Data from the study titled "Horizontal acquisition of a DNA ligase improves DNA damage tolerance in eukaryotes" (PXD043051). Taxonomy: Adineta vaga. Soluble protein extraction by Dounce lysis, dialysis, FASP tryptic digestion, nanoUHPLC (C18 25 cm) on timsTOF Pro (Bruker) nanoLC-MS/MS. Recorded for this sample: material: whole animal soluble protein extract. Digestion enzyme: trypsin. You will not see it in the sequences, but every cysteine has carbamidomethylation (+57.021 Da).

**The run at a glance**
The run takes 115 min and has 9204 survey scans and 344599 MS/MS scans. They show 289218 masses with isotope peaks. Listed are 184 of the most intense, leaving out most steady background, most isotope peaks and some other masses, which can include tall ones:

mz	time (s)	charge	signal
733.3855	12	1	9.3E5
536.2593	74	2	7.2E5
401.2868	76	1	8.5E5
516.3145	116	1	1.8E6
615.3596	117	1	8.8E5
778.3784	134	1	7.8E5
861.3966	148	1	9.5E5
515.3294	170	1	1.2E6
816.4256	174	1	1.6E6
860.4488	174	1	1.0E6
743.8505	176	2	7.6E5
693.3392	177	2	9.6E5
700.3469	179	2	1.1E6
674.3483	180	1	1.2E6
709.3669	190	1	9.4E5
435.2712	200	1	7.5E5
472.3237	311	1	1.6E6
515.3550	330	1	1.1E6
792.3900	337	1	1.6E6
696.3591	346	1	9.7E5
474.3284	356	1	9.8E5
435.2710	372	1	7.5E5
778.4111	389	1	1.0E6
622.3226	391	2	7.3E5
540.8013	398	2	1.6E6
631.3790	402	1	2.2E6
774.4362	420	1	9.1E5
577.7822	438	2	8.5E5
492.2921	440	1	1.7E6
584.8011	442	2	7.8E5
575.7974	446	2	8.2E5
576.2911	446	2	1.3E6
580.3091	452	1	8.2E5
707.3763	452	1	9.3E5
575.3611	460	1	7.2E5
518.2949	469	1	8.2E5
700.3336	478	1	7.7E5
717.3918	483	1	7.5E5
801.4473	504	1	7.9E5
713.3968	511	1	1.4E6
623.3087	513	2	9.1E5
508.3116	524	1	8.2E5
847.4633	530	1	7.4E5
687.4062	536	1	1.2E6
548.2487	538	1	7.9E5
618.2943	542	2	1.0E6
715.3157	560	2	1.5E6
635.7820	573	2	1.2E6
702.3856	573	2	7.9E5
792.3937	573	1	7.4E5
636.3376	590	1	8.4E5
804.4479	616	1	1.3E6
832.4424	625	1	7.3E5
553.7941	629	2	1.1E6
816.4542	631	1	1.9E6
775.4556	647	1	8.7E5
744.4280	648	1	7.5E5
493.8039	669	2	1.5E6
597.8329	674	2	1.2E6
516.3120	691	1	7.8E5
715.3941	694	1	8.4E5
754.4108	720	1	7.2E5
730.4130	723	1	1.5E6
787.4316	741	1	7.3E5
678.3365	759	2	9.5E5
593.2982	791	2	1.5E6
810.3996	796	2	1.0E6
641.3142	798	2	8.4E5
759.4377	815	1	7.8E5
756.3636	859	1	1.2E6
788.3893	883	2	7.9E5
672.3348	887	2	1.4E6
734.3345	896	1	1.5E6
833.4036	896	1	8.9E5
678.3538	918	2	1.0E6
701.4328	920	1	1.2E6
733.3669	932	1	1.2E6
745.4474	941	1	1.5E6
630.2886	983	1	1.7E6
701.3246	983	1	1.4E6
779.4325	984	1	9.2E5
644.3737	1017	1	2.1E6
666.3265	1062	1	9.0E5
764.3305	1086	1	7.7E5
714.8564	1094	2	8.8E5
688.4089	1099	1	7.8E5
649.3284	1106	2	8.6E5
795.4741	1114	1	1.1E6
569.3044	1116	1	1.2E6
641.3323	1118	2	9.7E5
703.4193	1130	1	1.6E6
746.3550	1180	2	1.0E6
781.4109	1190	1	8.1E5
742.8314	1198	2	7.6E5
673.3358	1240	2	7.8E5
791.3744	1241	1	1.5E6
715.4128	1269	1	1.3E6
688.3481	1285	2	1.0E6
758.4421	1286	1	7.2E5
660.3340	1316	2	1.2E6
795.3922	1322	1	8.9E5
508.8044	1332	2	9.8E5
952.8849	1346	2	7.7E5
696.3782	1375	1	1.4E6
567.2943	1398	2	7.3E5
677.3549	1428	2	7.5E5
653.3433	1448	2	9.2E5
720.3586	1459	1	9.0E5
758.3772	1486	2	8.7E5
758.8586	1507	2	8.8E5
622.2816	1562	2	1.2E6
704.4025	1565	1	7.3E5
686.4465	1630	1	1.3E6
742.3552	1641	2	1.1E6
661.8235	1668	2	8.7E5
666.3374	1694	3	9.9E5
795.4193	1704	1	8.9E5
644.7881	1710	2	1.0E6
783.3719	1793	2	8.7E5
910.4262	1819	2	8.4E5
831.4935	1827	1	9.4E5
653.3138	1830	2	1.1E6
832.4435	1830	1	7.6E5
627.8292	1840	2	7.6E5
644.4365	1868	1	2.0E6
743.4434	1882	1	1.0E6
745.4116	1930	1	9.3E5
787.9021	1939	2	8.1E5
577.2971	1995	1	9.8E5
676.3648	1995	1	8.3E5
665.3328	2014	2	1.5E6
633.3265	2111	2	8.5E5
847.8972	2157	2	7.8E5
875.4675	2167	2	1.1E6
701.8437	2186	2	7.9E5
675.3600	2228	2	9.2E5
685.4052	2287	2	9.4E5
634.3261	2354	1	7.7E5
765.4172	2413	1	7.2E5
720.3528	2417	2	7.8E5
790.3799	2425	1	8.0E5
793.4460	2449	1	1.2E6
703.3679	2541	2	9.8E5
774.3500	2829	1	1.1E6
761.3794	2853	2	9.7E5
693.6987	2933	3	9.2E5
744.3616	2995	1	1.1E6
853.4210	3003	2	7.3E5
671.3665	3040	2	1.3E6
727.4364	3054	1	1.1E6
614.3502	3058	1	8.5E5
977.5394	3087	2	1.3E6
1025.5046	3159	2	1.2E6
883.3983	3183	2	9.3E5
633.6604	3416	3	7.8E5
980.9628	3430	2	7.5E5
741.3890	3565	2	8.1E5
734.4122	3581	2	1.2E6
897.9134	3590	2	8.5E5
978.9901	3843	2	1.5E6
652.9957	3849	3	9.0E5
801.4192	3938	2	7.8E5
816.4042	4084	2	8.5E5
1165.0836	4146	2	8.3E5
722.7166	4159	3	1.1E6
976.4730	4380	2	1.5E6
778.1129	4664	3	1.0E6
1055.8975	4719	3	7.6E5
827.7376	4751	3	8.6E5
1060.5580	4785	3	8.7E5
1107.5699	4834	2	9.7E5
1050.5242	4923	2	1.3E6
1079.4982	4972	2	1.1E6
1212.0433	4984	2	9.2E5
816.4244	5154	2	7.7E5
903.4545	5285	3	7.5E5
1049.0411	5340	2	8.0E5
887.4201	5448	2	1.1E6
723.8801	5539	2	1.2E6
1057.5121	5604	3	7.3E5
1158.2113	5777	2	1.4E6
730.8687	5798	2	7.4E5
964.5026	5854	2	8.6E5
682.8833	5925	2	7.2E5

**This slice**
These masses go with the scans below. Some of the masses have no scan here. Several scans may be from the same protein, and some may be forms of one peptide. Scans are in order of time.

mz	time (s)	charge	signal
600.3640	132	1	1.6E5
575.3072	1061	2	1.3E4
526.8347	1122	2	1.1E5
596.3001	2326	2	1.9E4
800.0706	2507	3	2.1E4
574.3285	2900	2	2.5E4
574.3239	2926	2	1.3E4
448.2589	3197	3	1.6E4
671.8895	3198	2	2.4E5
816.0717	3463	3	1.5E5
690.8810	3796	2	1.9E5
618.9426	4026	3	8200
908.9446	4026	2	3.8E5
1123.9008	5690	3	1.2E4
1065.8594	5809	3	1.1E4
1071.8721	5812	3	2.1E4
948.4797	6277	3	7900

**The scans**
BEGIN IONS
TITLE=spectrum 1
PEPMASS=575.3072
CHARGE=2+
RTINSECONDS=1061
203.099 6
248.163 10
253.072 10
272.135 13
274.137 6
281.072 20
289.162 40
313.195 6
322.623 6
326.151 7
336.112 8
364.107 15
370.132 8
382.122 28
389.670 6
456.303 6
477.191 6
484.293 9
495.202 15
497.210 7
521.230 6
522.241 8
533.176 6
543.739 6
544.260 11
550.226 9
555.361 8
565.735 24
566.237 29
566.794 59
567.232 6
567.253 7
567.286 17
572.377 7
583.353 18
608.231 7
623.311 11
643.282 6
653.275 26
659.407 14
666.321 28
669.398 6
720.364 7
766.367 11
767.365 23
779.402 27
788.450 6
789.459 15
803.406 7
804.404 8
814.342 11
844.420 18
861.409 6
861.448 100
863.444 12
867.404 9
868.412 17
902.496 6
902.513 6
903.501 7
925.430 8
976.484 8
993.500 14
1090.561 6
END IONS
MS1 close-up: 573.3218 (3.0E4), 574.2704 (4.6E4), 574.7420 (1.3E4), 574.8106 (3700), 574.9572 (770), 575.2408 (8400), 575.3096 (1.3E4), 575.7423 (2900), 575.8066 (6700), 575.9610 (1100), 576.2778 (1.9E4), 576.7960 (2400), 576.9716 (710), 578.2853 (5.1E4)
Possible peptides:
- RDVIVYDNR [99%]
From: Alpha-2-macroglobulin domain-containing protein (EDS130_LOCUS19151, A0A814MZ83, Adineta ricciae)
Peak assignments:
861.45,b(7)
566.79,prec-NH3++
289.16,y(2)
666.32,y(5)
779.40,y(6)
844.42,b(7)-NH3
583.35,b(5)
993.50,y(8)
272.14,b(2)
484.29,b(4)
550.23,y(4)-NH3
555.36,a(5)
567.25,y(4)

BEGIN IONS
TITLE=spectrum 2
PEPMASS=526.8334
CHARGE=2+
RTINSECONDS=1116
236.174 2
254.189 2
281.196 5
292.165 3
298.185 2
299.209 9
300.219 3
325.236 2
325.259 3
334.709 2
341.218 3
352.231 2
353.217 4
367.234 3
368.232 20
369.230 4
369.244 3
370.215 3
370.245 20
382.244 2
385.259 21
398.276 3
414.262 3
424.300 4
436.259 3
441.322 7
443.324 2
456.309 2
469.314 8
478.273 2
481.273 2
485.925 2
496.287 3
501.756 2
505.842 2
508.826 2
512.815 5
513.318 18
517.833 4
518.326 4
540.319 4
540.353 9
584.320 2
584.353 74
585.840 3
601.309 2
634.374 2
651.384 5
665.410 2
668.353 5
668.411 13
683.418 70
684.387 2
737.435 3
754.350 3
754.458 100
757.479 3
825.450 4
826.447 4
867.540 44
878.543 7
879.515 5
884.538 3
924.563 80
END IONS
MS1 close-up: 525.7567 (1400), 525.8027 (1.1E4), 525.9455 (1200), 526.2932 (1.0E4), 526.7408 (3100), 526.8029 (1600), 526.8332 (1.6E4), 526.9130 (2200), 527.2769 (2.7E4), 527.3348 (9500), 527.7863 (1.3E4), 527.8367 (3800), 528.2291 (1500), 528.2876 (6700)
Possible peptides:
- KGLAVAQPIR [99%]
From: a variant or close relative of Alpha-2-macroglobulin domain-containing protein (EDS130_LOCUS19151, A0A814MZ83, Adineta ricciae)
Peak assignments:
754.46,y(7)
924.56,y(9)
584.35,y(5)
683.42,y(6)
867.54,y(8)
385.26,y(3)
368.23,y(3)-NH3
370.25,b(4)
513.32,y(4)
668.41,b(7)
299.21,b(3)
540.35,b(6)
469.31,b(5)
441.32,a(5)
878.54,b(9)
651.38,b(7)-NH3
281.20,b(3)-H2O
353.22,b(4)-NH3
518.33,prec-NH3++
517.83,prec-H2O++
496.29,y(4)-NH3
737.44,y(7)-NH3
341.22,int(GLAV)
334.71,b(7)++
352.23,b(4)-H2O

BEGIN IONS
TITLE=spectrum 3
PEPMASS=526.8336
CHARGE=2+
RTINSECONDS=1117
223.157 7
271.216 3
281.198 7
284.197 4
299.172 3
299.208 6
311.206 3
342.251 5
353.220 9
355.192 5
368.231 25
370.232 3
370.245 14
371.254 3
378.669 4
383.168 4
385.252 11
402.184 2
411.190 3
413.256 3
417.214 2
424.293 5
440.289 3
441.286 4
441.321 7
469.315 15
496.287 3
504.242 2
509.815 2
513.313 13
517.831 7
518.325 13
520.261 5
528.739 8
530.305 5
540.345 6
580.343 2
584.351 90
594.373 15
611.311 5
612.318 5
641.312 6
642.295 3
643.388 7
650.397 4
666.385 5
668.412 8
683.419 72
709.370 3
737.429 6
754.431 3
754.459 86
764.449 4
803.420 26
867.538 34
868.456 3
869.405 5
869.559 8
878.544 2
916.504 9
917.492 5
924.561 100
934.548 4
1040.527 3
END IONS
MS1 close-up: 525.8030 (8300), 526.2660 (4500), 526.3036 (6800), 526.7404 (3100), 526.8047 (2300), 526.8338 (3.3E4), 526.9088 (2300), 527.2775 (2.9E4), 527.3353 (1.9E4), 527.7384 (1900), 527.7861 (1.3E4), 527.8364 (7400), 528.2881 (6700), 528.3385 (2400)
The same precursor as scan 2 and at about the same time. Recurring here: scan 2's b(9), y(3), y(4), y(5), y(6), y(7), y(8) and y(9).
Possible peptides:
- KGLAVAQPIR [99%]
From: a variant or close relative of Alpha-2-macroglobulin domain-containing protein (EDS130_LOCUS19151, A0A814MZ83, Adineta ricciae)
Peak assignments:
924.56,y(9)
584.35,y(5)
754.46,y(7)
683.42,y(6)
867.54,y(8)
368.23,y(3)-NH3
469.32,b(5)
370.25,b(4)
513.31,y(4)
518.33,prec-NH3++
385.25,y(3)
353.22,b(4)-NH3
668.41,b(7)
441.32,a(5)
281.20,b(3)-H2O
517.83,prec-H2O++
299.21,b(3)
737.43,y(7)-NH3
540.35,b(6)
666.39,y(6)-NH3
342.25,a(4)
650.40,b(7)-H2O
284.20,int(LAV)
271.22,a(3)
496.29,y(4)-NH3
299.17,int(VAQ)
878.54,b(9)

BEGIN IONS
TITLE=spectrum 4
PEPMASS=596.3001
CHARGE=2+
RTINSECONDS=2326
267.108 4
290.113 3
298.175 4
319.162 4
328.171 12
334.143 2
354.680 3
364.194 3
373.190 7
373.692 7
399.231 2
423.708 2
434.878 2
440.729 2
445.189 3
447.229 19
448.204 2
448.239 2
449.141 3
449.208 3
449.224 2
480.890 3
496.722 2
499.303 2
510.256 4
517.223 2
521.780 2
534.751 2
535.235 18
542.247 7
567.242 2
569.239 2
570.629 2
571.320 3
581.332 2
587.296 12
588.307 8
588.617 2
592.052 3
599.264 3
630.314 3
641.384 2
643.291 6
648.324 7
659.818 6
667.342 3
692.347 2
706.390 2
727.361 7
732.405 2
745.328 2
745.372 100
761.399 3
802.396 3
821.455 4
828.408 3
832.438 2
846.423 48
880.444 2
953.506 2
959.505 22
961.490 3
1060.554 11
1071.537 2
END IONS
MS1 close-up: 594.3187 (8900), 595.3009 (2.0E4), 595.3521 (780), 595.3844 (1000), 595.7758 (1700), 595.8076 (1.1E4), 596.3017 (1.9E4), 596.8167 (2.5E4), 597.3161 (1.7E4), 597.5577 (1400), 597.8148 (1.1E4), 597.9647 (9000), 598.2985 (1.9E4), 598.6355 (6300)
Possible peptides:
- MTITPLSEDGK [99%]
From: Alpha-2-macroglobulin domain-containing protein (EDS130_LOCUS19151, A0A814MZ83, Adineta ricciae)
Peak assignments:
745.37,y(7)
846.42,y(8)
959.51,y(9)
447.23,b(4)
535.24,y(5)
328.17,b(3)-H2O
587.30,prec-H2O++
1060.55,y(10)
727.36,y(7)-H2O
542.25,int(PLSED)
648.32,y(6)
373.19,y(7)++
319.16,y(3)
298.18,int(PLS)
599.26,int(PLSEDG)
630.31,y(6)-H2O
828.41,y(8)-H2O
517.22,y(5)-H2O
448.20,y(4)
521.78,y(10)-H2O++
423.71,y(8)++

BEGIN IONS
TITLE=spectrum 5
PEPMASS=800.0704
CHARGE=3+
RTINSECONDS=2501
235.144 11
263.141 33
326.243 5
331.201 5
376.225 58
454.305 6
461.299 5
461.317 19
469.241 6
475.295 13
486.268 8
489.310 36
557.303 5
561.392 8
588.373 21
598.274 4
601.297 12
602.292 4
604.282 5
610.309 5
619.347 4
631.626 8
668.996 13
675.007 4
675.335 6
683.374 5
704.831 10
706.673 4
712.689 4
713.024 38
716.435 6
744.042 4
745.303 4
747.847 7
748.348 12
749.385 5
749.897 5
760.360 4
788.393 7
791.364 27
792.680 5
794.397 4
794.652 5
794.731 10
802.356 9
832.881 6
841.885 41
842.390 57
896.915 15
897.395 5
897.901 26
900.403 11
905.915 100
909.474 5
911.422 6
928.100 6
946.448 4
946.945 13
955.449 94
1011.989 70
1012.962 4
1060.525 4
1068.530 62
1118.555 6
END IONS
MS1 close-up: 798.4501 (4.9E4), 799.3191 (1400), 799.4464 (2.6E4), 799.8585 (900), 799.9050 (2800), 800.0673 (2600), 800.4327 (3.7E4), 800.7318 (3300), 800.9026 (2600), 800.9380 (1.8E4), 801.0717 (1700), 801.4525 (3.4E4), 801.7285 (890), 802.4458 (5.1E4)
Possible peptides:
- YVLLVQTSSSSYRPGD(-h2o)DMELR [5%]
- YVLLVQTSSSSYRPGDD(-h2o)MELR [5%]
- YVLLVQTSSSSYRPGDDME(-h2o)LR [5%]
- YVLLVQTSSSS(-h2o)YRPGDDMELR [5%]
From: a variant or close relative of Alpha-2-macroglobulin domain-containing protein (EDS130_LOCUS19151, A0A814MZ83, Adineta ricciae), if the peptide is right
Peak assignments, assuming the first:
905.92,y(16)++
955.45,y(17)++
1011.99,y(18)++
1068.53,y(19)++
376.23,b(3)
842.39,y(15)++ isotope
841.89,y(15)++
489.31,b(4)
263.14,b(2)
791.36,y(14)++
588.37,b(5)
461.32,a(4)
896.92,y(16)-H2O++
946.95,y(17)-NH3++
748.35,y(13)++ isotope
235.14,a(2)
794.73,prec-NH3+++ isotope
747.85,y(13)++
716.44,b(6)
832.88,y(15)-H2O++
454.31,int(LLVQ)
897.40,y(16)-NH3++
946.45,y(17)-H2O++
712.69,y(19)+++
794.40,prec-NH3+++

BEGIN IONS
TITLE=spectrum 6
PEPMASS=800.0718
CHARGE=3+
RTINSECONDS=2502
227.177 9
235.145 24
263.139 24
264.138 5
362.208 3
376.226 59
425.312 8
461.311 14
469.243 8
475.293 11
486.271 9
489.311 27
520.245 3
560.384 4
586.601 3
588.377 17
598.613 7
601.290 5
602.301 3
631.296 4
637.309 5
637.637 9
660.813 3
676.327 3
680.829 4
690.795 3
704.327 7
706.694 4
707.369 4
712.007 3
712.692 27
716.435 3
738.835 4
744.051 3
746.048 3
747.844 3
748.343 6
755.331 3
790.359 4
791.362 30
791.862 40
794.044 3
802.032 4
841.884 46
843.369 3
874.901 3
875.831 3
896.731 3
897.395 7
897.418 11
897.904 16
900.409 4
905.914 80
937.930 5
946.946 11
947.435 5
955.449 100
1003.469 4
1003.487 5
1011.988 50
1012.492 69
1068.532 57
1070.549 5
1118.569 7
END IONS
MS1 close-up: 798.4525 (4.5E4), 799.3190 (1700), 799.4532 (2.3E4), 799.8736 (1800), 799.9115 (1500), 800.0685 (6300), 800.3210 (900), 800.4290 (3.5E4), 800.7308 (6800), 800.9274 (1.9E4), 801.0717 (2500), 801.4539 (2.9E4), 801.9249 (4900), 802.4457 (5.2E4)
Possible peptides:
- YVLLVQTSSSSYRPGD(-h2o)DMELR [10%]
- YVLLVQTSSSSYRPGDD(-h2o)MELR [10%]
- YVLLVQTSSSSYRPGDDME(-h2o)LR [10%]
- YVLLVQTSSSS(-h2o)YRPGDDMELR [5%]
From: a variant or close relative of Alpha-2-macroglobulin domain-containing protein (EDS130_LOCUS19151, A0A814MZ83, Adineta ricciae), if the peptide is right
Peak assignments, assuming the first:
955.45,y(17)++
905.91,y(16)++
1012.49,y(18)++ isotope
376.23,b(3)
1068.53,y(19)++
1011.99,y(18)++
841.88,y(15)++
791.86,y(14)++ isotope
791.36,y(14)++
489.31,b(4)
712.69,y(19)+++
263.14,b(2)
235.15,a(2)
588.38,b(5)
227.18,int(LL)
704.33,y(12)++
897.40,y(16)-NH3++
738.84,y(13)-H2O++
560.38,a(5)
1003.47,y(18)-NH3++
716.44,b(6)
660.81,y(11)++
747.84,y(13)++

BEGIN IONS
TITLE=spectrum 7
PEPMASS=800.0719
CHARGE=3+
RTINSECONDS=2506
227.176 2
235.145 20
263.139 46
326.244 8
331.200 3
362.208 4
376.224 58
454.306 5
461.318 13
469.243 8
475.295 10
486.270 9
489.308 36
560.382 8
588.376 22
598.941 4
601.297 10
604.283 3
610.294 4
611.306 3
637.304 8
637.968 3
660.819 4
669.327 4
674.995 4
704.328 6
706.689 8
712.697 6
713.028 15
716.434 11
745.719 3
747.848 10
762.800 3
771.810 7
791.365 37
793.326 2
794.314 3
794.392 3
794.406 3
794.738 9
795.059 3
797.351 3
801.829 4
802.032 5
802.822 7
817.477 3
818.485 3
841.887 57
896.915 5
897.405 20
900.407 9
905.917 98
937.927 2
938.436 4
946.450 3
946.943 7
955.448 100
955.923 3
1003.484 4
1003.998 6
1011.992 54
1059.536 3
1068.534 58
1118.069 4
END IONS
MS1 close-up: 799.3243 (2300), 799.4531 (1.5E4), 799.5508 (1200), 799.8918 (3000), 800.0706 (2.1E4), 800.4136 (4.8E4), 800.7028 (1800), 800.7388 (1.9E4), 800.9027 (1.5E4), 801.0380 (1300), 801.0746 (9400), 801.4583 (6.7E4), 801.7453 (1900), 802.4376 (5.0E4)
Possible peptides:
- YVLLVQTSSSS(-h2o)YRPGDDMELR [10%]
- YVLLVQTSSSSYRPGD(-h2o)DMELR [5%]
- YVLLVQTSSSSYRPGDD(-h2o)MELR [5%]
- YVLLVQTSSSSYRPGDDME(-h2o)LR [5%]
From: a variant or close relative of Alpha-2-macroglobulin domain-containing protein (EDS130_LOCUS19151, A0A814MZ83, Adineta ricciae), if the peptide is right
Peak assignments, assuming the first:
955.45,y(17)++
905.92,y(16)++
376.22,b(3)
1068.53,y(19)++
841.89,y(15)++
1011.99,y(18)++
263.14,b(2)
791.37,y(14)++
489.31,b(4)
588.38,b(5)
235.15,a(2)
897.41,y(16)-NH3++
461.32,a(4)
716.43,b(6)
747.85,y(13)++
326.24,int(VLL)
946.94,y(17)-NH3++
704.33,y(12)++
712.70,y(19)+++
896.92,y(16)-H2O++
454.31,int(LLVQ)
660.82,y(11)++
1003.48,y(18)-NH3++
1118.07,y(20)++
675.00,y(18)+++
1059.54,y(19)-H2O++
745.72,y(20)+++
794.39,prec-NH3+++
817.48,b(7)
946.45,y(17)-H2O++
227.18,int(LL)

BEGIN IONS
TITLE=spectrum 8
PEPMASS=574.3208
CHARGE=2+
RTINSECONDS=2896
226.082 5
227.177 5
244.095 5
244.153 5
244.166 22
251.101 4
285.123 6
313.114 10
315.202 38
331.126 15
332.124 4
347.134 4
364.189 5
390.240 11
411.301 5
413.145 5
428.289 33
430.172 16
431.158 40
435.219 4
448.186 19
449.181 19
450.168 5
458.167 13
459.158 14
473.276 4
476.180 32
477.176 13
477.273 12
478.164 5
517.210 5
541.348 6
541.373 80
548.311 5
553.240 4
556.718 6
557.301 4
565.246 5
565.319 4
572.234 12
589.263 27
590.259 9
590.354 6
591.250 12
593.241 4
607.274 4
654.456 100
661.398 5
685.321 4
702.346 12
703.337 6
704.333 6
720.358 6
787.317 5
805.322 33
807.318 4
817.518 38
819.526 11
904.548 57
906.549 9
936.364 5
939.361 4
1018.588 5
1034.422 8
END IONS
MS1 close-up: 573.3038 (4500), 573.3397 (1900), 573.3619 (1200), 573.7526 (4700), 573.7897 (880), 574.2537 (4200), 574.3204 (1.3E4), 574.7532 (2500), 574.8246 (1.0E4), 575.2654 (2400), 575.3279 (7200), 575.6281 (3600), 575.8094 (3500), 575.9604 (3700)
Possible peptides:
- ENSYLIIAPK [99%]
From: Alpha-2-macroglobulin domain-containing protein (EDS130_LOCUS19151, A0A814MZ83, Adineta ricciae)
Peak assignments:
654.46,y(6)
541.37,y(5)
904.55,y(8)
817.52,y(7)
315.20,y(3)
428.29,y(4)
476.18,b(4)-H2O
589.26,b(5)-H2O
244.17,y(2)
331.13,b(3)
702.35,b(6)-H2O
477.27,int(SYLI)
390.24,int(YLI)
313.11,b(3)-H2O
720.36,b(6)
703.34,b(6)-NH3
411.30,int(LIIA)
226.08,b(2)-H2O
364.19,int(SYL)
244.10,b(2)
1018.59,y(9)
227.18,int(LI)
565.32,prec-H2O++
607.27,b(5)
251.10,int(SY)

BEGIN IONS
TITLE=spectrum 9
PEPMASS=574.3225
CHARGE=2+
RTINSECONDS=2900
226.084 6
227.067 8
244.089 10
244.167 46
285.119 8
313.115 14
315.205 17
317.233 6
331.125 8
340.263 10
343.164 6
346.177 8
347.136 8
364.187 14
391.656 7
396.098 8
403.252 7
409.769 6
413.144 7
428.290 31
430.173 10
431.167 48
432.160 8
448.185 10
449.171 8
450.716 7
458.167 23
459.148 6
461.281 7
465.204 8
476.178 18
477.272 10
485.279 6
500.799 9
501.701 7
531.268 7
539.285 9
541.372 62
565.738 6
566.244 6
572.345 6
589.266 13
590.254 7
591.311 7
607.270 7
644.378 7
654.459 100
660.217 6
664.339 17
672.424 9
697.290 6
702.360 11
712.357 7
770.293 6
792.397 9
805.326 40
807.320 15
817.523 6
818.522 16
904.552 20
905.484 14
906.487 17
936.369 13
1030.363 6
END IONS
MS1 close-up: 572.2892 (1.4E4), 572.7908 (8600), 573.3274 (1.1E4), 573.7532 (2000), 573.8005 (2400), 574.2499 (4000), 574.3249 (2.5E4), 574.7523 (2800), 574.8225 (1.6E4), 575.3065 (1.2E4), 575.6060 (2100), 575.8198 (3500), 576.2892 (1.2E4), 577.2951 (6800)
The same precursor as scan 8 and at about the same time. Recurring here: that scan's b(5), y(2), y(3), y(4), y(5), y(6), y(7) and y(8).
Possible peptides:
- ENSYLIIAPK [99%]
From: Alpha-2-macroglobulin domain-containing protein (EDS130_LOCUS19151, A0A814MZ83, Adineta ricciae)
Peak assignments:
654.46,y(6)
541.37,y(5)
244.17,y(2)
428.29,y(4)
904.55,y(8)
476.18,b(4)-H2O
315.21,y(3)
313.12,b(3)-H2O
364.19,int(SYL)
589.27,b(5)-H2O
702.36,b(6)-H2O
340.26,int(LII)
477.27,int(SYLI)
244.09,b(2)
500.80,y(9)-H2O++
346.18,int(SYL-H2O)
331.13,b(3)
227.07,b(2)-NH3
590.25,b(5)-NH3
607.27,b(5)
226.08,b(2)-H2O
817.52,y(7)

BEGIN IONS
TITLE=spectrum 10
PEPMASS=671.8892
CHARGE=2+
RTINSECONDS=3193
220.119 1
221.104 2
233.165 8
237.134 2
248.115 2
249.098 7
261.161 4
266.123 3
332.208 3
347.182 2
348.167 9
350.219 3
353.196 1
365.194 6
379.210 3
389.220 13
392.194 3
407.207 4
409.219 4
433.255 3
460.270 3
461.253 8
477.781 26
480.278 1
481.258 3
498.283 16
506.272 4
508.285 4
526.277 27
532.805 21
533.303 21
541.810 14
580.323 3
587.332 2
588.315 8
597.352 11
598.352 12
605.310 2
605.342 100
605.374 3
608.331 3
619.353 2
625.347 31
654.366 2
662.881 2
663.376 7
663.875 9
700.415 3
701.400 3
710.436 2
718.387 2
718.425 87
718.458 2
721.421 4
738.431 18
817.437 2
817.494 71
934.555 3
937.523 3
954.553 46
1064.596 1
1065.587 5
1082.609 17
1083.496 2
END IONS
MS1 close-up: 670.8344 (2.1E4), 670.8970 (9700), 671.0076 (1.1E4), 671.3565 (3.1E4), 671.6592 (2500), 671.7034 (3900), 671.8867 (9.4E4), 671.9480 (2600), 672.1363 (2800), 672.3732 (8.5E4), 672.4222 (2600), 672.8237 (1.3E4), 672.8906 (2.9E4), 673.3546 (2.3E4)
Possible peptides:
- FIQHVIPVFSR [99%]
From: Alpha-2-macroglobulin domain-containing protein (EDS130_LOCUS19151, A0A814MZ83, Adineta ricciae)
Peak assignments:
605.34,y(5)
718.43,y(6)
817.49,y(7)
954.55,y(8)
625.35,b(5)
526.28,b(4)
477.78,y(8)++
533.30,y(9)-NH3++
532.81,b(9)-NH3++
738.43,b(6)
1082.61,y(9)
498.28,a(4)
541.81,y(9)++
389.22,b(3)
598.35,y(10)++
597.35,a(5)
663.88,prec-NH3++ isotope
588.32,y(5)-NH3
233.17,a(2)
663.38,prec-NH3++
365.19,int(QHV)
1065.59,y(9)-NH3
261.16,b(2)
409.22,y(3)
508.29,y(4)
350.22,int(HVI)
392.19,y(3)-NH3
266.12,int(QH)
379.21,int(IQH)
934.56,b(8)
701.40,y(6)-NH3
700.42,y(6)-H2O
937.52,y(8)-NH3
662.88,prec-H2O++
237.13,int(HV)
710.44,a(6)
587.33,y(5)-H2O
1064.60,b(9)-NH3

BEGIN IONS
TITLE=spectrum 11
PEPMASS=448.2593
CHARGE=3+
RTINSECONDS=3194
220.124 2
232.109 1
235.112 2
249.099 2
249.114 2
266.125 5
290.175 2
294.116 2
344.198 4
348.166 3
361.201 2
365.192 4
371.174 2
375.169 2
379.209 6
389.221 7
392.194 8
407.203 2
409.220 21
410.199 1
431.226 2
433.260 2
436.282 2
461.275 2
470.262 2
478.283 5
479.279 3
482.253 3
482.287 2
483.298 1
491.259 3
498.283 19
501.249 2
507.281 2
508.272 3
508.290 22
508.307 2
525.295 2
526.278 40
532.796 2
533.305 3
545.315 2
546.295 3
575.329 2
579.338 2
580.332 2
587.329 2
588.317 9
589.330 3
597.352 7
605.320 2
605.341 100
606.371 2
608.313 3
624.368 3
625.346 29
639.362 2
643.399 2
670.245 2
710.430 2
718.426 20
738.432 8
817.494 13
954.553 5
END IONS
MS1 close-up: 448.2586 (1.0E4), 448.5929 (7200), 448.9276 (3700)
Same neutral mass as scan 10, in a different charge state and at about the same time. Recurring here: scan 10's b(5), b(6), y(3), y(4), y(5), y(6), y(7) and y(8).
Possible peptides:
- FIQHVIPVFSR [99%]
From: Alpha-2-macroglobulin domain-containing protein (EDS130_LOCUS19151, A0A814MZ83, Adineta ricciae)
Peak assignments:
605.34,y(5)
526.28,b(4)
625.35,b(5)
508.29,y(4)
409.22,y(3)
718.43,y(6)
498.28,a(4)
817.49,y(7)
588.32,y(5)-NH3
392.19,y(3)-NH3
738.43,b(6)
597.35,a(5)
389.22,b(3)
379.21,int(IQH)
266.13,int(QH)
954.55,y(8)
365.19,int(QHV)
344.20,int(PVF)
508.27,b(4)-H2O
491.26,y(4)-NH3
587.33,y(5)-H2O
431.23,int(PVFS)
532.80,b(9)-NH3++

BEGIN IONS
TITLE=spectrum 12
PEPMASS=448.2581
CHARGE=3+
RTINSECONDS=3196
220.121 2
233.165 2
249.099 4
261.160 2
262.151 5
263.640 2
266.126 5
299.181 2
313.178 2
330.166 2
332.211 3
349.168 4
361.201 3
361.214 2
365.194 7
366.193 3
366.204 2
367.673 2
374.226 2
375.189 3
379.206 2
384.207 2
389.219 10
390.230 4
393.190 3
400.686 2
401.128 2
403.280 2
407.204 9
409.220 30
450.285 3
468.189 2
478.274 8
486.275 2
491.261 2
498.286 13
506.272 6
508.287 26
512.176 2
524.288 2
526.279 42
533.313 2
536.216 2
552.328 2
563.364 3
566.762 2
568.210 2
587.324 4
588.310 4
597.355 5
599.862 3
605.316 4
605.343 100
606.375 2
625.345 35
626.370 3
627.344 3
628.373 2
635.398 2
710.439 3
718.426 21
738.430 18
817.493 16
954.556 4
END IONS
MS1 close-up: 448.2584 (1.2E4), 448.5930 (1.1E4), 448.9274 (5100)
The same precursor as scan 11 and at about the same time. The peaks in common include that scan's b(5), b(6), y(3), y(4), y(5), y(6), y(7) and y(8).
Possible peptides:
- FIQHVIPVFSR [99%]
From: Alpha-2-macroglobulin domain-containing protein (EDS130_LOCUS19151, A0A814MZ83, Adineta ricciae)
Peak assignments:
605.34,y(5)
526.28,b(4)
625.35,b(5)
409.22,y(3)
508.29,y(4)
718.43,y(6)
738.43,b(6)
817.49,y(7)
498.29,a(4)
389.22,b(3)
478.27,int(IQHV)
365.19,int(QHV)
262.15,y(2)
266.13,int(QH)
597.36,a(5)
954.56,y(8)
588.31,y(5)-NH3
587.32,y(5)-H2O
361.20,b(6)-NH3++
710.44,a(6)
379.21,int(IQH)
261.16,b(2)
491.26,y(4)-NH3
263.64,b(4)++
233.17,a(2)
313.18,b(5)++

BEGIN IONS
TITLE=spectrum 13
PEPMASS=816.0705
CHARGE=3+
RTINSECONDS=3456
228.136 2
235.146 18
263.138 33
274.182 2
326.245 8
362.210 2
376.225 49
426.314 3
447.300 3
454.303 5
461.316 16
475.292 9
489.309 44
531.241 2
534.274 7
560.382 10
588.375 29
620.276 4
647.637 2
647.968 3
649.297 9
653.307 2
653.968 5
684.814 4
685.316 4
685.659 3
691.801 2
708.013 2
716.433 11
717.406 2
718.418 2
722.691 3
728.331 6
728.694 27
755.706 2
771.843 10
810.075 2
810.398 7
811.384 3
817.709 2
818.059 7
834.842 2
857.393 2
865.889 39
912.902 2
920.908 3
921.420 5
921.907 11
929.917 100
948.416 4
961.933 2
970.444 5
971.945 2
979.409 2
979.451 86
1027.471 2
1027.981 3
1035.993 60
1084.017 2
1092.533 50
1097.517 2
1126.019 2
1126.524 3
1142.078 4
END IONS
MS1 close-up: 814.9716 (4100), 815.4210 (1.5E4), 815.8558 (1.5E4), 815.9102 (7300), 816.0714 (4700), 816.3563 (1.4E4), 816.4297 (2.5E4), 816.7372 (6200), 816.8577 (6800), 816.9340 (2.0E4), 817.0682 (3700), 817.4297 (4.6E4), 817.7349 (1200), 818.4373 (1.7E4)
Possible peptides:
- YVLLVQTSSSSYR(me)P(ox)GDDMELR [55%]
- YVLLVQTSSSSYR(me)PGDDM(ox)ELR [25%]
From: a variant or close relative of Alpha-2-macroglobulin domain-containing protein (EDS130_LOCUS19151, A0A814MZ83, Adineta ricciae), if the peptide is right
Peak assignments, assuming the first:
929.92,y(16)++
979.45,y(17)++
1035.99,y(18)++
1092.53,y(19)++
376.23,b(3)
489.31,b(4)
865.89,y(15)++
263.14,b(2)
588.38,b(5)
728.69,y(19)+++
235.15,a(2)
461.32,a(4)
716.43,b(6)
771.84,y(13)++
560.38,a(5)
326.25,int(VLL)
810.40,prec-NH3+++
728.33,y(12)++
454.30,int(LLVQ)
921.42,y(16)-NH3++
970.44,y(17)-H2O++
685.32,y(11)++ isotope
684.81,y(11)++
1142.08,y(20)++
948.42,y(8)
1027.98,y(18)-NH3++ isotope
920.91,y(16)-H2O++
228.14,int(VQ)
810.08,prec-H2O+++
1027.47,y(18)-NH3++
1084.02,y(19)-NH3++

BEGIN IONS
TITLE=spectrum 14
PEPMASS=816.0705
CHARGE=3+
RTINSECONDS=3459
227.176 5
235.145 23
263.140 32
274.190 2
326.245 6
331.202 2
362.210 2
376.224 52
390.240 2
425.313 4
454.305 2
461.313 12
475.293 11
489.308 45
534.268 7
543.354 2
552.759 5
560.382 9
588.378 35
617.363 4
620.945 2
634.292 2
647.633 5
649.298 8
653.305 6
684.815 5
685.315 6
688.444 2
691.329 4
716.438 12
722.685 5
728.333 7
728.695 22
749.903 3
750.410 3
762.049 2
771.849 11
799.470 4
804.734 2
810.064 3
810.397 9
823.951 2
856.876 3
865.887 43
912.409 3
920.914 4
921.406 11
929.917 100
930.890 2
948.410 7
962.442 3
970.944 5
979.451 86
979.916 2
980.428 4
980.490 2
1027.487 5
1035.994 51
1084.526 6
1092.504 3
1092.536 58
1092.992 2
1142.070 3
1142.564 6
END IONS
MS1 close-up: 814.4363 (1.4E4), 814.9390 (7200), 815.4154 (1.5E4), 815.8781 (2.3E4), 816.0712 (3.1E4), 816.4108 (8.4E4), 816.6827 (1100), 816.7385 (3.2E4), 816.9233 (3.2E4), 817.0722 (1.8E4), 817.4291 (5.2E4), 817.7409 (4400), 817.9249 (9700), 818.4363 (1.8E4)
Possible peptides: none found

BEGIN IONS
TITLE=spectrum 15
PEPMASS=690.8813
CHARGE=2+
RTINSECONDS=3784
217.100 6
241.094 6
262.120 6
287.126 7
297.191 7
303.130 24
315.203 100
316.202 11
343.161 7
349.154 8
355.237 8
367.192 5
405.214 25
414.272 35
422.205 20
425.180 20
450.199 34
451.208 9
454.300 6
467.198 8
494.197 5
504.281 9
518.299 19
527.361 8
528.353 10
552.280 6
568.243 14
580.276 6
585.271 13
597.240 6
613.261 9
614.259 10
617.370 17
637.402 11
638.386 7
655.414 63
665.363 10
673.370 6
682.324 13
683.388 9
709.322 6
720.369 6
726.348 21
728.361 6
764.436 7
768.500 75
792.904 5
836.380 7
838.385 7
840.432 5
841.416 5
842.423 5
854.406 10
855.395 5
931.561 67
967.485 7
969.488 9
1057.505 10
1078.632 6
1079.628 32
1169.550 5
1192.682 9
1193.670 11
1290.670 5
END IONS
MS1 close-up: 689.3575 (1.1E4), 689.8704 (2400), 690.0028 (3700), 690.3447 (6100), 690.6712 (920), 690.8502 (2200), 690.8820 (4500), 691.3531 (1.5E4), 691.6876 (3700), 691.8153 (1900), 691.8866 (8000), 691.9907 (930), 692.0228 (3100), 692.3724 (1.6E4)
Possible peptides:
- TSNFYIQLVPAK [99%]
From: a variant or close relative of Alpha-2-macroglobulin domain-containing protein (EDS130_LOCUS19151, A0A814MZ83, Adineta ricciae)
Peak assignments:
315.20,y(3)
768.50,y(7)
931.56,y(8)
655.41,y(6)
414.27,y(4)
450.20,b(4)
405.21,int(YIQ)
303.13,b(3)
726.35,b(6)
422.21,a(4)
425.18,int(NFY)
518.30,int(YIQL)
585.27,a(5)
854.41,b(7)
1192.68,y(10)
613.26,b(5)
355.24,int(IQL)
349.15,int(SNF)
527.36,y(5)
967.49,b(8)
297.19,y(3)-H2O
638.39,y(6)-NH3
552.28,int(FYIQ)
262.12,int(NF)
1078.63,y(9)
709.32,b(6)-NH3
454.30,int(IQLV)

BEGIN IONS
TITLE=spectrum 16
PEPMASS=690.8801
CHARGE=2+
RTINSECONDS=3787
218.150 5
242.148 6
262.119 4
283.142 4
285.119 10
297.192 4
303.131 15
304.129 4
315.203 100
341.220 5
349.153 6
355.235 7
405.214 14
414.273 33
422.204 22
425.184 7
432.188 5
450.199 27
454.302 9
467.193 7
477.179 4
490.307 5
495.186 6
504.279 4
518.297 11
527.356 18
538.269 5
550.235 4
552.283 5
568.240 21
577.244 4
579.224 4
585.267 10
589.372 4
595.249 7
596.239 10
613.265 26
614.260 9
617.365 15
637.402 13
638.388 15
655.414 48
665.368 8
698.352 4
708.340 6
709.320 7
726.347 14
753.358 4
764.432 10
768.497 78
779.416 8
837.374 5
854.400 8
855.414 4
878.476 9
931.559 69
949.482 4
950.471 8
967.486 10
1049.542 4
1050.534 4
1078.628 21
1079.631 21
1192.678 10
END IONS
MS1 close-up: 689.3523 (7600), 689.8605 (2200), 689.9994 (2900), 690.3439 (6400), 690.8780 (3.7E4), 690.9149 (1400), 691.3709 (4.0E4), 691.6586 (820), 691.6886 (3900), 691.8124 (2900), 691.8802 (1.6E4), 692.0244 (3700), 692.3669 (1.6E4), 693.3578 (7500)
Same precursor as scan 15 and at about the same time. Recurring here: scan 15's y(3), y(4), y(5), y(6), y(7), y(8), y(9) and y(10).
Possible peptides:
- TSNFYIQLVPAK [99%]
From: a variant or close relative of Alpha-2-macroglobulin domain-containing protein (EDS130_LOCUS19151, A0A814MZ83, Adineta ricciae)
Peak assignments:
315.20,y(3)
768.50,y(7)
931.56,y(8)
655.41,y(6)
414.27,y(4)
450.20,b(4)
613.27,b(5)
422.20,a(4)
1079.63,y(9) isotope
1078.63,y(9)
527.36,y(5)
303.13,b(3)
638.39,y(6)-NH3
405.21,int(YIQ)
726.35,b(6)
518.30,int(YIQL)
585.27,a(5)
596.24,b(5)-NH3
1192.68,y(10)
285.12,b(3)-H2O
967.49,b(8)
454.30,int(IQLV)
854.40,b(7)
950.47,b(8)-NH3
425.18,int(NFY)
595.25,b(5)-H2O
355.24,int(IQL)
709.32,b(6)-NH3
708.34,b(6)-H2O
349.15,int(SNF)
242.15,int(IQ)
432.19,b(4)-H2O
341.22,int(QLV)
538.27,int(NFYI)
552.28,int(FYIQ)
218.15,y(2)
837.37,b(7)-NH3
949.48,b(8)-H2O
698.35,a(6)
297.19,y(3)-H2O
1049.54,b(9)-NH3
262.12,int(NF)

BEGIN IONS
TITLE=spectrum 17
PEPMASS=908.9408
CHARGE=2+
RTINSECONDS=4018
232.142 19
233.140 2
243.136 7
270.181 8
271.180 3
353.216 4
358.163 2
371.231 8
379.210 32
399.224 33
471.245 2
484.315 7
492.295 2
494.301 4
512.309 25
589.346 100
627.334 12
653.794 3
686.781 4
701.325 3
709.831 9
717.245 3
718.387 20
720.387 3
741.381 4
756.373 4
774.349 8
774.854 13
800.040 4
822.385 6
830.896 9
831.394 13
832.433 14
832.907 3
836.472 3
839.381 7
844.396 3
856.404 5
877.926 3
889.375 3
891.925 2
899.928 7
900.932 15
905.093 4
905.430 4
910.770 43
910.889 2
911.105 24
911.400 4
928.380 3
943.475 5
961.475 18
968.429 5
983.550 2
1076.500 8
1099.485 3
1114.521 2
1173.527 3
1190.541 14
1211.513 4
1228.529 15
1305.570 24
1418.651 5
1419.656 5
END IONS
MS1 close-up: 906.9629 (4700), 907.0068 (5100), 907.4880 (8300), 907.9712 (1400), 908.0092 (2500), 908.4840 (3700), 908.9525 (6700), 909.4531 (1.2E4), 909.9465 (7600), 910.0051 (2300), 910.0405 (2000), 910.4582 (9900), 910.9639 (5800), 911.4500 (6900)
Possible peptides:
- GVIEIDNDENEPIFGR [99%]
From: Alpha-2-macroglobulin domain-containing protein (EDS130_LOCUS19151, A0A814MZ83, Adineta ricciae)
Peak assignments:
589.35,y(5)
399.22,b(4)
379.21,y(3)
512.31,b(5)
1305.57,y(11)
718.39,y(6)
232.14,y(2)
961.48,y(8)
1228.53,b(11)
832.43,y(7)
1190.54,y(10)
774.85,y(13)++ isotope
831.39,y(14)++ isotope
627.33,b(6)
709.83,y(12)++
830.90,y(14)++
774.35,y(13)++
270.18,b(3)
371.23,a(4)
1076.50,y(9)
484.32,a(5)
899.93,prec-H2O++
243.14,int(IE)
839.38,b(8)-NH3
822.39,y(14)-NH3++
968.43,b(9)-NH3
1419.66,y(12) isotope
1418.65,y(12)
856.40,b(8)
943.48,y(8)-H2O
494.30,b(5)-H2O
1211.51,b(11)-NH3
741.38,b(7)
1173.53,y(10)-NH3
701.33,y(12)-NH3++
1099.49,b(10)
471.25,int(IEID)
492.30,y(4)
358.16,int(EID)

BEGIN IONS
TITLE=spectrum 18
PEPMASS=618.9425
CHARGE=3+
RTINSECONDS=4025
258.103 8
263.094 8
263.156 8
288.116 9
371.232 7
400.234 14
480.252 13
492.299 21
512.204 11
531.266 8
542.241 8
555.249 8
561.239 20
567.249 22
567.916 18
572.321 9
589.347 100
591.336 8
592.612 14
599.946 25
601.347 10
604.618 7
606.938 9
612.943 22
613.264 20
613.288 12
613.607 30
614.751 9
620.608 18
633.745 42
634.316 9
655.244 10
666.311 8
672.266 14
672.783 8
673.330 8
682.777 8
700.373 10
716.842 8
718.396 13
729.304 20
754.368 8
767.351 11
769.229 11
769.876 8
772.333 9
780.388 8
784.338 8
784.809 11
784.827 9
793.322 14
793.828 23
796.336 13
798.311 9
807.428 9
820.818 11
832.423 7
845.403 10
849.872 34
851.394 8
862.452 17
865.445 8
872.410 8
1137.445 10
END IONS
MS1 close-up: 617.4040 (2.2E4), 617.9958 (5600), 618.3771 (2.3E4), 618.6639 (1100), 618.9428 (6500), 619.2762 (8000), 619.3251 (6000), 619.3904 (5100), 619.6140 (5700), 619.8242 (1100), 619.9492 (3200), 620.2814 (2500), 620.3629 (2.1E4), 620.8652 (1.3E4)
Relative to scan 17, the neutral mass is about 37.94 Da heavier. Shared peaks include scan 17's y(4), y(5), y(6) and y(7). Moved by the same mass, divided by the ion's charge: scan 17's b(10) to 1137.45, y(13)++ to 793.32, y(14)++ to 849.87.
Possible peptides:
- GVIEIDNDENEPIFGR, carrying a calcium ion in place of two protons (+37.947 Da) at an undetermined site [90%]
From: Alpha-2-macroglobulin domain-containing protein (EDS130_LOCUS19151, A0A814MZ83, Adineta ricciae)
Peak assignments:
589.35,y(5)
849.87,y(14)++
793.83,y(13)++ isotope
612.94,prec-H2O+++
492.30,y(4)
613.26,prec-NH3+++
672.27,y(11)++
793.32,y(13)++
718.40,y(6)
784.81,y(13)-NH3++
700.37,y(6)-H2O
1137.45,b(10)
614.75,y(10)++
572.32,y(5)-NH3
784.34,y(13)-H2O++
832.42,y(7)

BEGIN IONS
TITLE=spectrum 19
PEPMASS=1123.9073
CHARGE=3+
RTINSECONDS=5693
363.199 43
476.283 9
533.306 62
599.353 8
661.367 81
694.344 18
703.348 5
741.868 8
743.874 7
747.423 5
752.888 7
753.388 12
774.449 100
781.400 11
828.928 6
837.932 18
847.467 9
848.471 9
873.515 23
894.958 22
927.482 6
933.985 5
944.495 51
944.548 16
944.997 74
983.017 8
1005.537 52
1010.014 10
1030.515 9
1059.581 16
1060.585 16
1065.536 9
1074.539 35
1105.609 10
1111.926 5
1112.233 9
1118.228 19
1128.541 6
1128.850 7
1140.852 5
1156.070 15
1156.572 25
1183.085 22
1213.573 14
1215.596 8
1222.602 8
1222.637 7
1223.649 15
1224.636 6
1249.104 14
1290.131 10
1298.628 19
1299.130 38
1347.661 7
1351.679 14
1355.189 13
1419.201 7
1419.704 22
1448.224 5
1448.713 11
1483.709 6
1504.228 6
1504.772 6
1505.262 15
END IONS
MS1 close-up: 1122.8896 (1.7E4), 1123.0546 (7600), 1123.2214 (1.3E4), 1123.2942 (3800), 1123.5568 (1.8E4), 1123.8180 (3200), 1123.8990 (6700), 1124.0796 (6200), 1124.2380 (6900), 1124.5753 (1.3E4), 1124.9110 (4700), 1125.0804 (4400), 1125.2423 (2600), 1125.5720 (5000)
Possible peptides:
- RIELSFTGTPDSTVGLNVMEYDAVIQGLSTR [99%]
From: Alpha-2-macroglobulin domain-containing protein (EDS130_LOCUS19151, A0A814MZ83, Adineta ricciae)
Peak assignments:
774.45,y(7)
661.37,y(6)
945.00,b(18)++ isotope
533.31,y(5)
1005.54,b(9)
944.50,b(18)++
363.20,y(3)
1299.13,b(24)++ isotope
1074.54,b(20)++
1156.57,b(21)++ isotope
873.52,y(8)
1419.70,b(26)++ isotope
1183.09,y(22)++
894.96,b(17)++
1118.23,prec-NH3+++
1298.63,b(24)++
694.34,b(13)-H2O++
837.93,b(16)++
944.55,y(9)
1060.59,y(10) isotope
1059.58,y(10)
1156.07,b(21)++
1213.57,b(22)++
1351.68,y(12)
1249.10,b(23)++
1355.19,b(25)++
753.39,b(14)++ isotope
781.40,b(15)++
1290.13,b(24)-NH3++
1010.01,b(19)++
848.47,b(7) isotope
476.28,y(4)
847.47,b(7)
1065.54,b(20)-H2O++
741.87,y(13)++
983.02,y(18)++
599.35,b(5)
752.89,b(14)++
1222.64,y(11)
743.87,b(14)-H2O++
1419.20,b(26)++
828.93,b(16)-H2O++
1504.77,b(14)
703.35,b(13)++

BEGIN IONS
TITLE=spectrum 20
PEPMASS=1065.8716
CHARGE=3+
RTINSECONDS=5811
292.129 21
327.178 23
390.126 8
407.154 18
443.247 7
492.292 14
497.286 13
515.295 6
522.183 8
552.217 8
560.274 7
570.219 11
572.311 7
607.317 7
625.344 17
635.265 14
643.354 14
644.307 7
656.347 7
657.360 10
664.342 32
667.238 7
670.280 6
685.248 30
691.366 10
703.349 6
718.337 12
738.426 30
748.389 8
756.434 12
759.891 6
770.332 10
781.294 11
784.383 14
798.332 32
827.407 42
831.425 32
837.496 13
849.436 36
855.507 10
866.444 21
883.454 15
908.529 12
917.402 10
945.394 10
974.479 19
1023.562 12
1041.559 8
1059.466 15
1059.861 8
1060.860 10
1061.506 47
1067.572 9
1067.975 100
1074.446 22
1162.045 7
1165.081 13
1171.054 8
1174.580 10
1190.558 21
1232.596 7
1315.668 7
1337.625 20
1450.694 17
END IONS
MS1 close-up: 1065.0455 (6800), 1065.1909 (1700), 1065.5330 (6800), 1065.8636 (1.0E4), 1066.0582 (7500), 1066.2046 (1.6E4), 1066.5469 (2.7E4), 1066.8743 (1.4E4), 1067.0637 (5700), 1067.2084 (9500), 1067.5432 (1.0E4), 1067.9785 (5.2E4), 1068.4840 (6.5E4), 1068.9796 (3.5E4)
Possible peptides:
- IELSFTGTPDSTVGLNVMEYDAVIQGLST(-h2o)R [20%]
- IELSFTGTPDSTVGLNVMEYDAVIQGLS(-h2o)TR [15%]
From: Alpha-2-macroglobulin domain-containing protein (EDS130_LOCUS19151, A0A814MZ83, Adineta ricciae), if the peptide is right
Peak assignments, assuming the first:
1061.51,b(10)
849.44,b(8)
831.43,b(8)-H2O
738.43,y(7)-H2O
327.18,y(3)-H2O
625.34,y(6)-H2O
643.35,y(6)
837.50,y(8)-H2O
1165.08,y(22)-H2O++
497.29,y(5)-H2O
756.43,y(7)
908.53,y(9)-H2O
1023.56,y(10)-H2O
855.51,y(8)
691.37,b(6)
748.39,b(7)
1059.86,prec-H2O+++
1041.56,y(10)
443.25,b(4)
1315.67,y(12)-H2O
572.31,b(5)-H2O
515.30,y(5)

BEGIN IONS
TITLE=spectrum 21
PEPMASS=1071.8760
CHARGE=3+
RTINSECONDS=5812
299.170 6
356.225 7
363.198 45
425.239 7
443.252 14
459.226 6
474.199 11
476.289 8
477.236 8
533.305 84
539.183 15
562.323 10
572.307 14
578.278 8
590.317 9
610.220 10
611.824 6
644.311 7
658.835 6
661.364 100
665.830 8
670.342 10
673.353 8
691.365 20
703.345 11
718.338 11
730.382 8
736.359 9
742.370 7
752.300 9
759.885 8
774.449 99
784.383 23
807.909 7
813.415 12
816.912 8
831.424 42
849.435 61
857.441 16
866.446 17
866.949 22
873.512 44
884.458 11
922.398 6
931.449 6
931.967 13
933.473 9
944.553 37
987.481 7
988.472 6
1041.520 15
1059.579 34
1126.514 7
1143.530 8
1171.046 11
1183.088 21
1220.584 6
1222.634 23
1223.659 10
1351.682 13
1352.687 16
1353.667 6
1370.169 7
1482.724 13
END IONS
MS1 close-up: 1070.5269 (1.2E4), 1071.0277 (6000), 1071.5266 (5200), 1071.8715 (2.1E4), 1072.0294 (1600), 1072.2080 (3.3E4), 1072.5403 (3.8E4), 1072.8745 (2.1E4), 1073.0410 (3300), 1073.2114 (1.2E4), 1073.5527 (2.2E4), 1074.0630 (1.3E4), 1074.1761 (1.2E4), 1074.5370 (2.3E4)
Relative to scan 19, the neutral mass is about 156.09 Da lighter. The peaks in common include that scan's y(6), y(7), y(8), y(9), y(10), y(11), y(12) and y(22)++. Shifted by that mass: scan 19's b(5) to 443.25 (b(4) here), b(7) to 691.37 (b(6) here), b(9) to 849.44 (b(8) here).
Possible peptides:
- IELSFTGTPDSTVGLNVMEYDAVIQGLSTR [99%]
From: Alpha-2-macroglobulin domain-containing protein (EDS130_LOCUS19151, A0A814MZ83, Adineta ricciae)
Peak assignments:
661.36,y(6)
774.45,y(7)
533.31,y(5)
849.44,b(8)
363.20,y(3)
873.51,y(8)
831.42,b(8)-H2O
944.55,y(9)
1059.58,y(10)
1222.63,y(11)
1183.09,y(22)++
691.37,b(6)
1352.69,y(12) isotope
539.18,int(MEYD)
572.31,b(5)-H2O
443.25,b(4)
1482.72,y(13)
1351.68,y(12)
474.20,int(NVME)
562.32,a(5)
590.32,b(5)
933.47,y(17)++
730.38,b(7)-H2O
477.24,int(ELSF)
673.35,b(6)-H2O
425.24,b(4)-H2O
611.82,y(11)++
299.17,int(IQG)

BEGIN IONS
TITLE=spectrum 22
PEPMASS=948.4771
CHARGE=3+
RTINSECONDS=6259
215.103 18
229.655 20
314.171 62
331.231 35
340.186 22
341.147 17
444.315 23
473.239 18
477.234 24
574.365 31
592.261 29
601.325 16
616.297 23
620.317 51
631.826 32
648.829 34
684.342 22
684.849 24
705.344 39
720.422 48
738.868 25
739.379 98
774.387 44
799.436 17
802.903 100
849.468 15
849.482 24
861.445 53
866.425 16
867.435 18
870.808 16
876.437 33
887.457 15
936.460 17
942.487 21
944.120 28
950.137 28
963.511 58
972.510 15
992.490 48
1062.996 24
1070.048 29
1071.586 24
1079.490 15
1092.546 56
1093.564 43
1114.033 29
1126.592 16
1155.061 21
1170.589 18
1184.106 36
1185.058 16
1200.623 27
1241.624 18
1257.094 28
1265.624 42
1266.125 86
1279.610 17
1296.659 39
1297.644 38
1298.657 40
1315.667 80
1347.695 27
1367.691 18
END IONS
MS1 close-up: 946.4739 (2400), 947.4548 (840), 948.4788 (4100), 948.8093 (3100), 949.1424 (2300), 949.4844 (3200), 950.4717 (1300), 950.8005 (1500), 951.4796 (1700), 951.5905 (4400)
Possible peptides: none found

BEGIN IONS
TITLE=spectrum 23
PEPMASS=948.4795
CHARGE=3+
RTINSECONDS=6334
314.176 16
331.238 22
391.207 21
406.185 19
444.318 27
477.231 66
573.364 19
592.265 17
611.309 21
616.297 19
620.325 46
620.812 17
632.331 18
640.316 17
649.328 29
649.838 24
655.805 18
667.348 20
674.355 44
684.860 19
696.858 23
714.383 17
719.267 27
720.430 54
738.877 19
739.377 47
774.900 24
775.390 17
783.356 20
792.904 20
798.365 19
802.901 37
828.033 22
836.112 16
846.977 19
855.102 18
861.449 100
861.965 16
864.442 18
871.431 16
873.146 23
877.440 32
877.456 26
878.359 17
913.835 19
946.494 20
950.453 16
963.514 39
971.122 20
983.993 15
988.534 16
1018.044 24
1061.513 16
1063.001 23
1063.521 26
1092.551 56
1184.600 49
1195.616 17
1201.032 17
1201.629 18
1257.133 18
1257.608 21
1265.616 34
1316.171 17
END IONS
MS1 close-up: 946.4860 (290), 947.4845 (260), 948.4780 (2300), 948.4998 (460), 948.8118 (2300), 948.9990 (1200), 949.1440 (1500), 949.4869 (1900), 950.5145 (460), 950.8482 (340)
Possible peptides: no confident match

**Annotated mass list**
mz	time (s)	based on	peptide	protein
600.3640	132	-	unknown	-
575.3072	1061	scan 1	RDVIVYDNR	Alpha-2-macroglobulin domain-containing protein (A0A814MZ83)
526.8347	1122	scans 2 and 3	KGLAVAQPIR	a variant or close relative of Alpha-2-macroglobulin domain-containing protein (A0A814MZ83)
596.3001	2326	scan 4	MTITPLSEDGK	Alpha-2-macroglobulin domain-containing protein (A0A814MZ83)
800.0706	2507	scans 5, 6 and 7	YVLLVQTSSSS(-h2o)YRPGDDMELR (only a guess)	a variant or close relative of Alpha-2-macroglobulin domain-containing protein (A0A814MZ83), if the peptide is right
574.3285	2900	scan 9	ENSYLIIAPK	Alpha-2-macroglobulin domain-containing protein (A0A814MZ83)
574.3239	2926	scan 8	ENSYLIIAPK	Alpha-2-macroglobulin domain-containing protein (A0A814MZ83)
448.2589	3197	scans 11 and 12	FIQHVIPVFSR	Alpha-2-macroglobulin domain-containing protein (A0A814MZ83)
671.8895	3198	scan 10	FIQHVIPVFSR	Alpha-2-macroglobulin domain-containing protein (A0A814MZ83)
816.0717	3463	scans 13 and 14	YVLLVQTSSSSYR(me)P(ox)GDDMELR (uncertain)	a variant or close relative of Alpha-2-macroglobulin domain-containing protein (A0A814MZ83), if the peptide is right
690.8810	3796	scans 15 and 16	TSNFYIQLVPAK	a variant or close relative of Alpha-2-macroglobulin domain-containing protein (A0A814MZ83)
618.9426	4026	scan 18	GVIEIDNDENEPIFGR plus a calcium ion in place of two protons (+37.947 Da), site not determined	Alpha-2-macroglobulin domain-containing protein (A0A814MZ83)
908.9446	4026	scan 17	GVIEIDNDENEPIFGR	Alpha-2-macroglobulin domain-containing protein (A0A814MZ83)
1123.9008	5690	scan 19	RIELSFTGTPDSTVGLNVMEYDAVIQGLSTR	Alpha-2-macroglobulin domain-containing protein (A0A814MZ83)
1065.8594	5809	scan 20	IELSFTGTPDSTVGLNVMEYDAVIQGLST(-h2o)R (only a guess)	Alpha-2-macroglobulin domain-containing protein (A0A814MZ83), if the peptide is right
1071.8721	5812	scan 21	IELSFTGTPDSTVGLNVMEYDAVIQGLSTR	Alpha-2-macroglobulin domain-containing protein (A0A814MZ83)
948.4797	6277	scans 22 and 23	unknown	-

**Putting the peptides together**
- Scans 1, 2, 3, 4, 8, 9, 10, 11, 12, 15, 16, 17, 18, 19 and 21: 9 peptides of Alpha-2-macroglobulin domain-containing protein (EDS130_LOCUS19151, A0A814MZ83, Adineta ricciae) or of its close relatives. Scans 5, 6, 7, 13 and 20 may belong here too.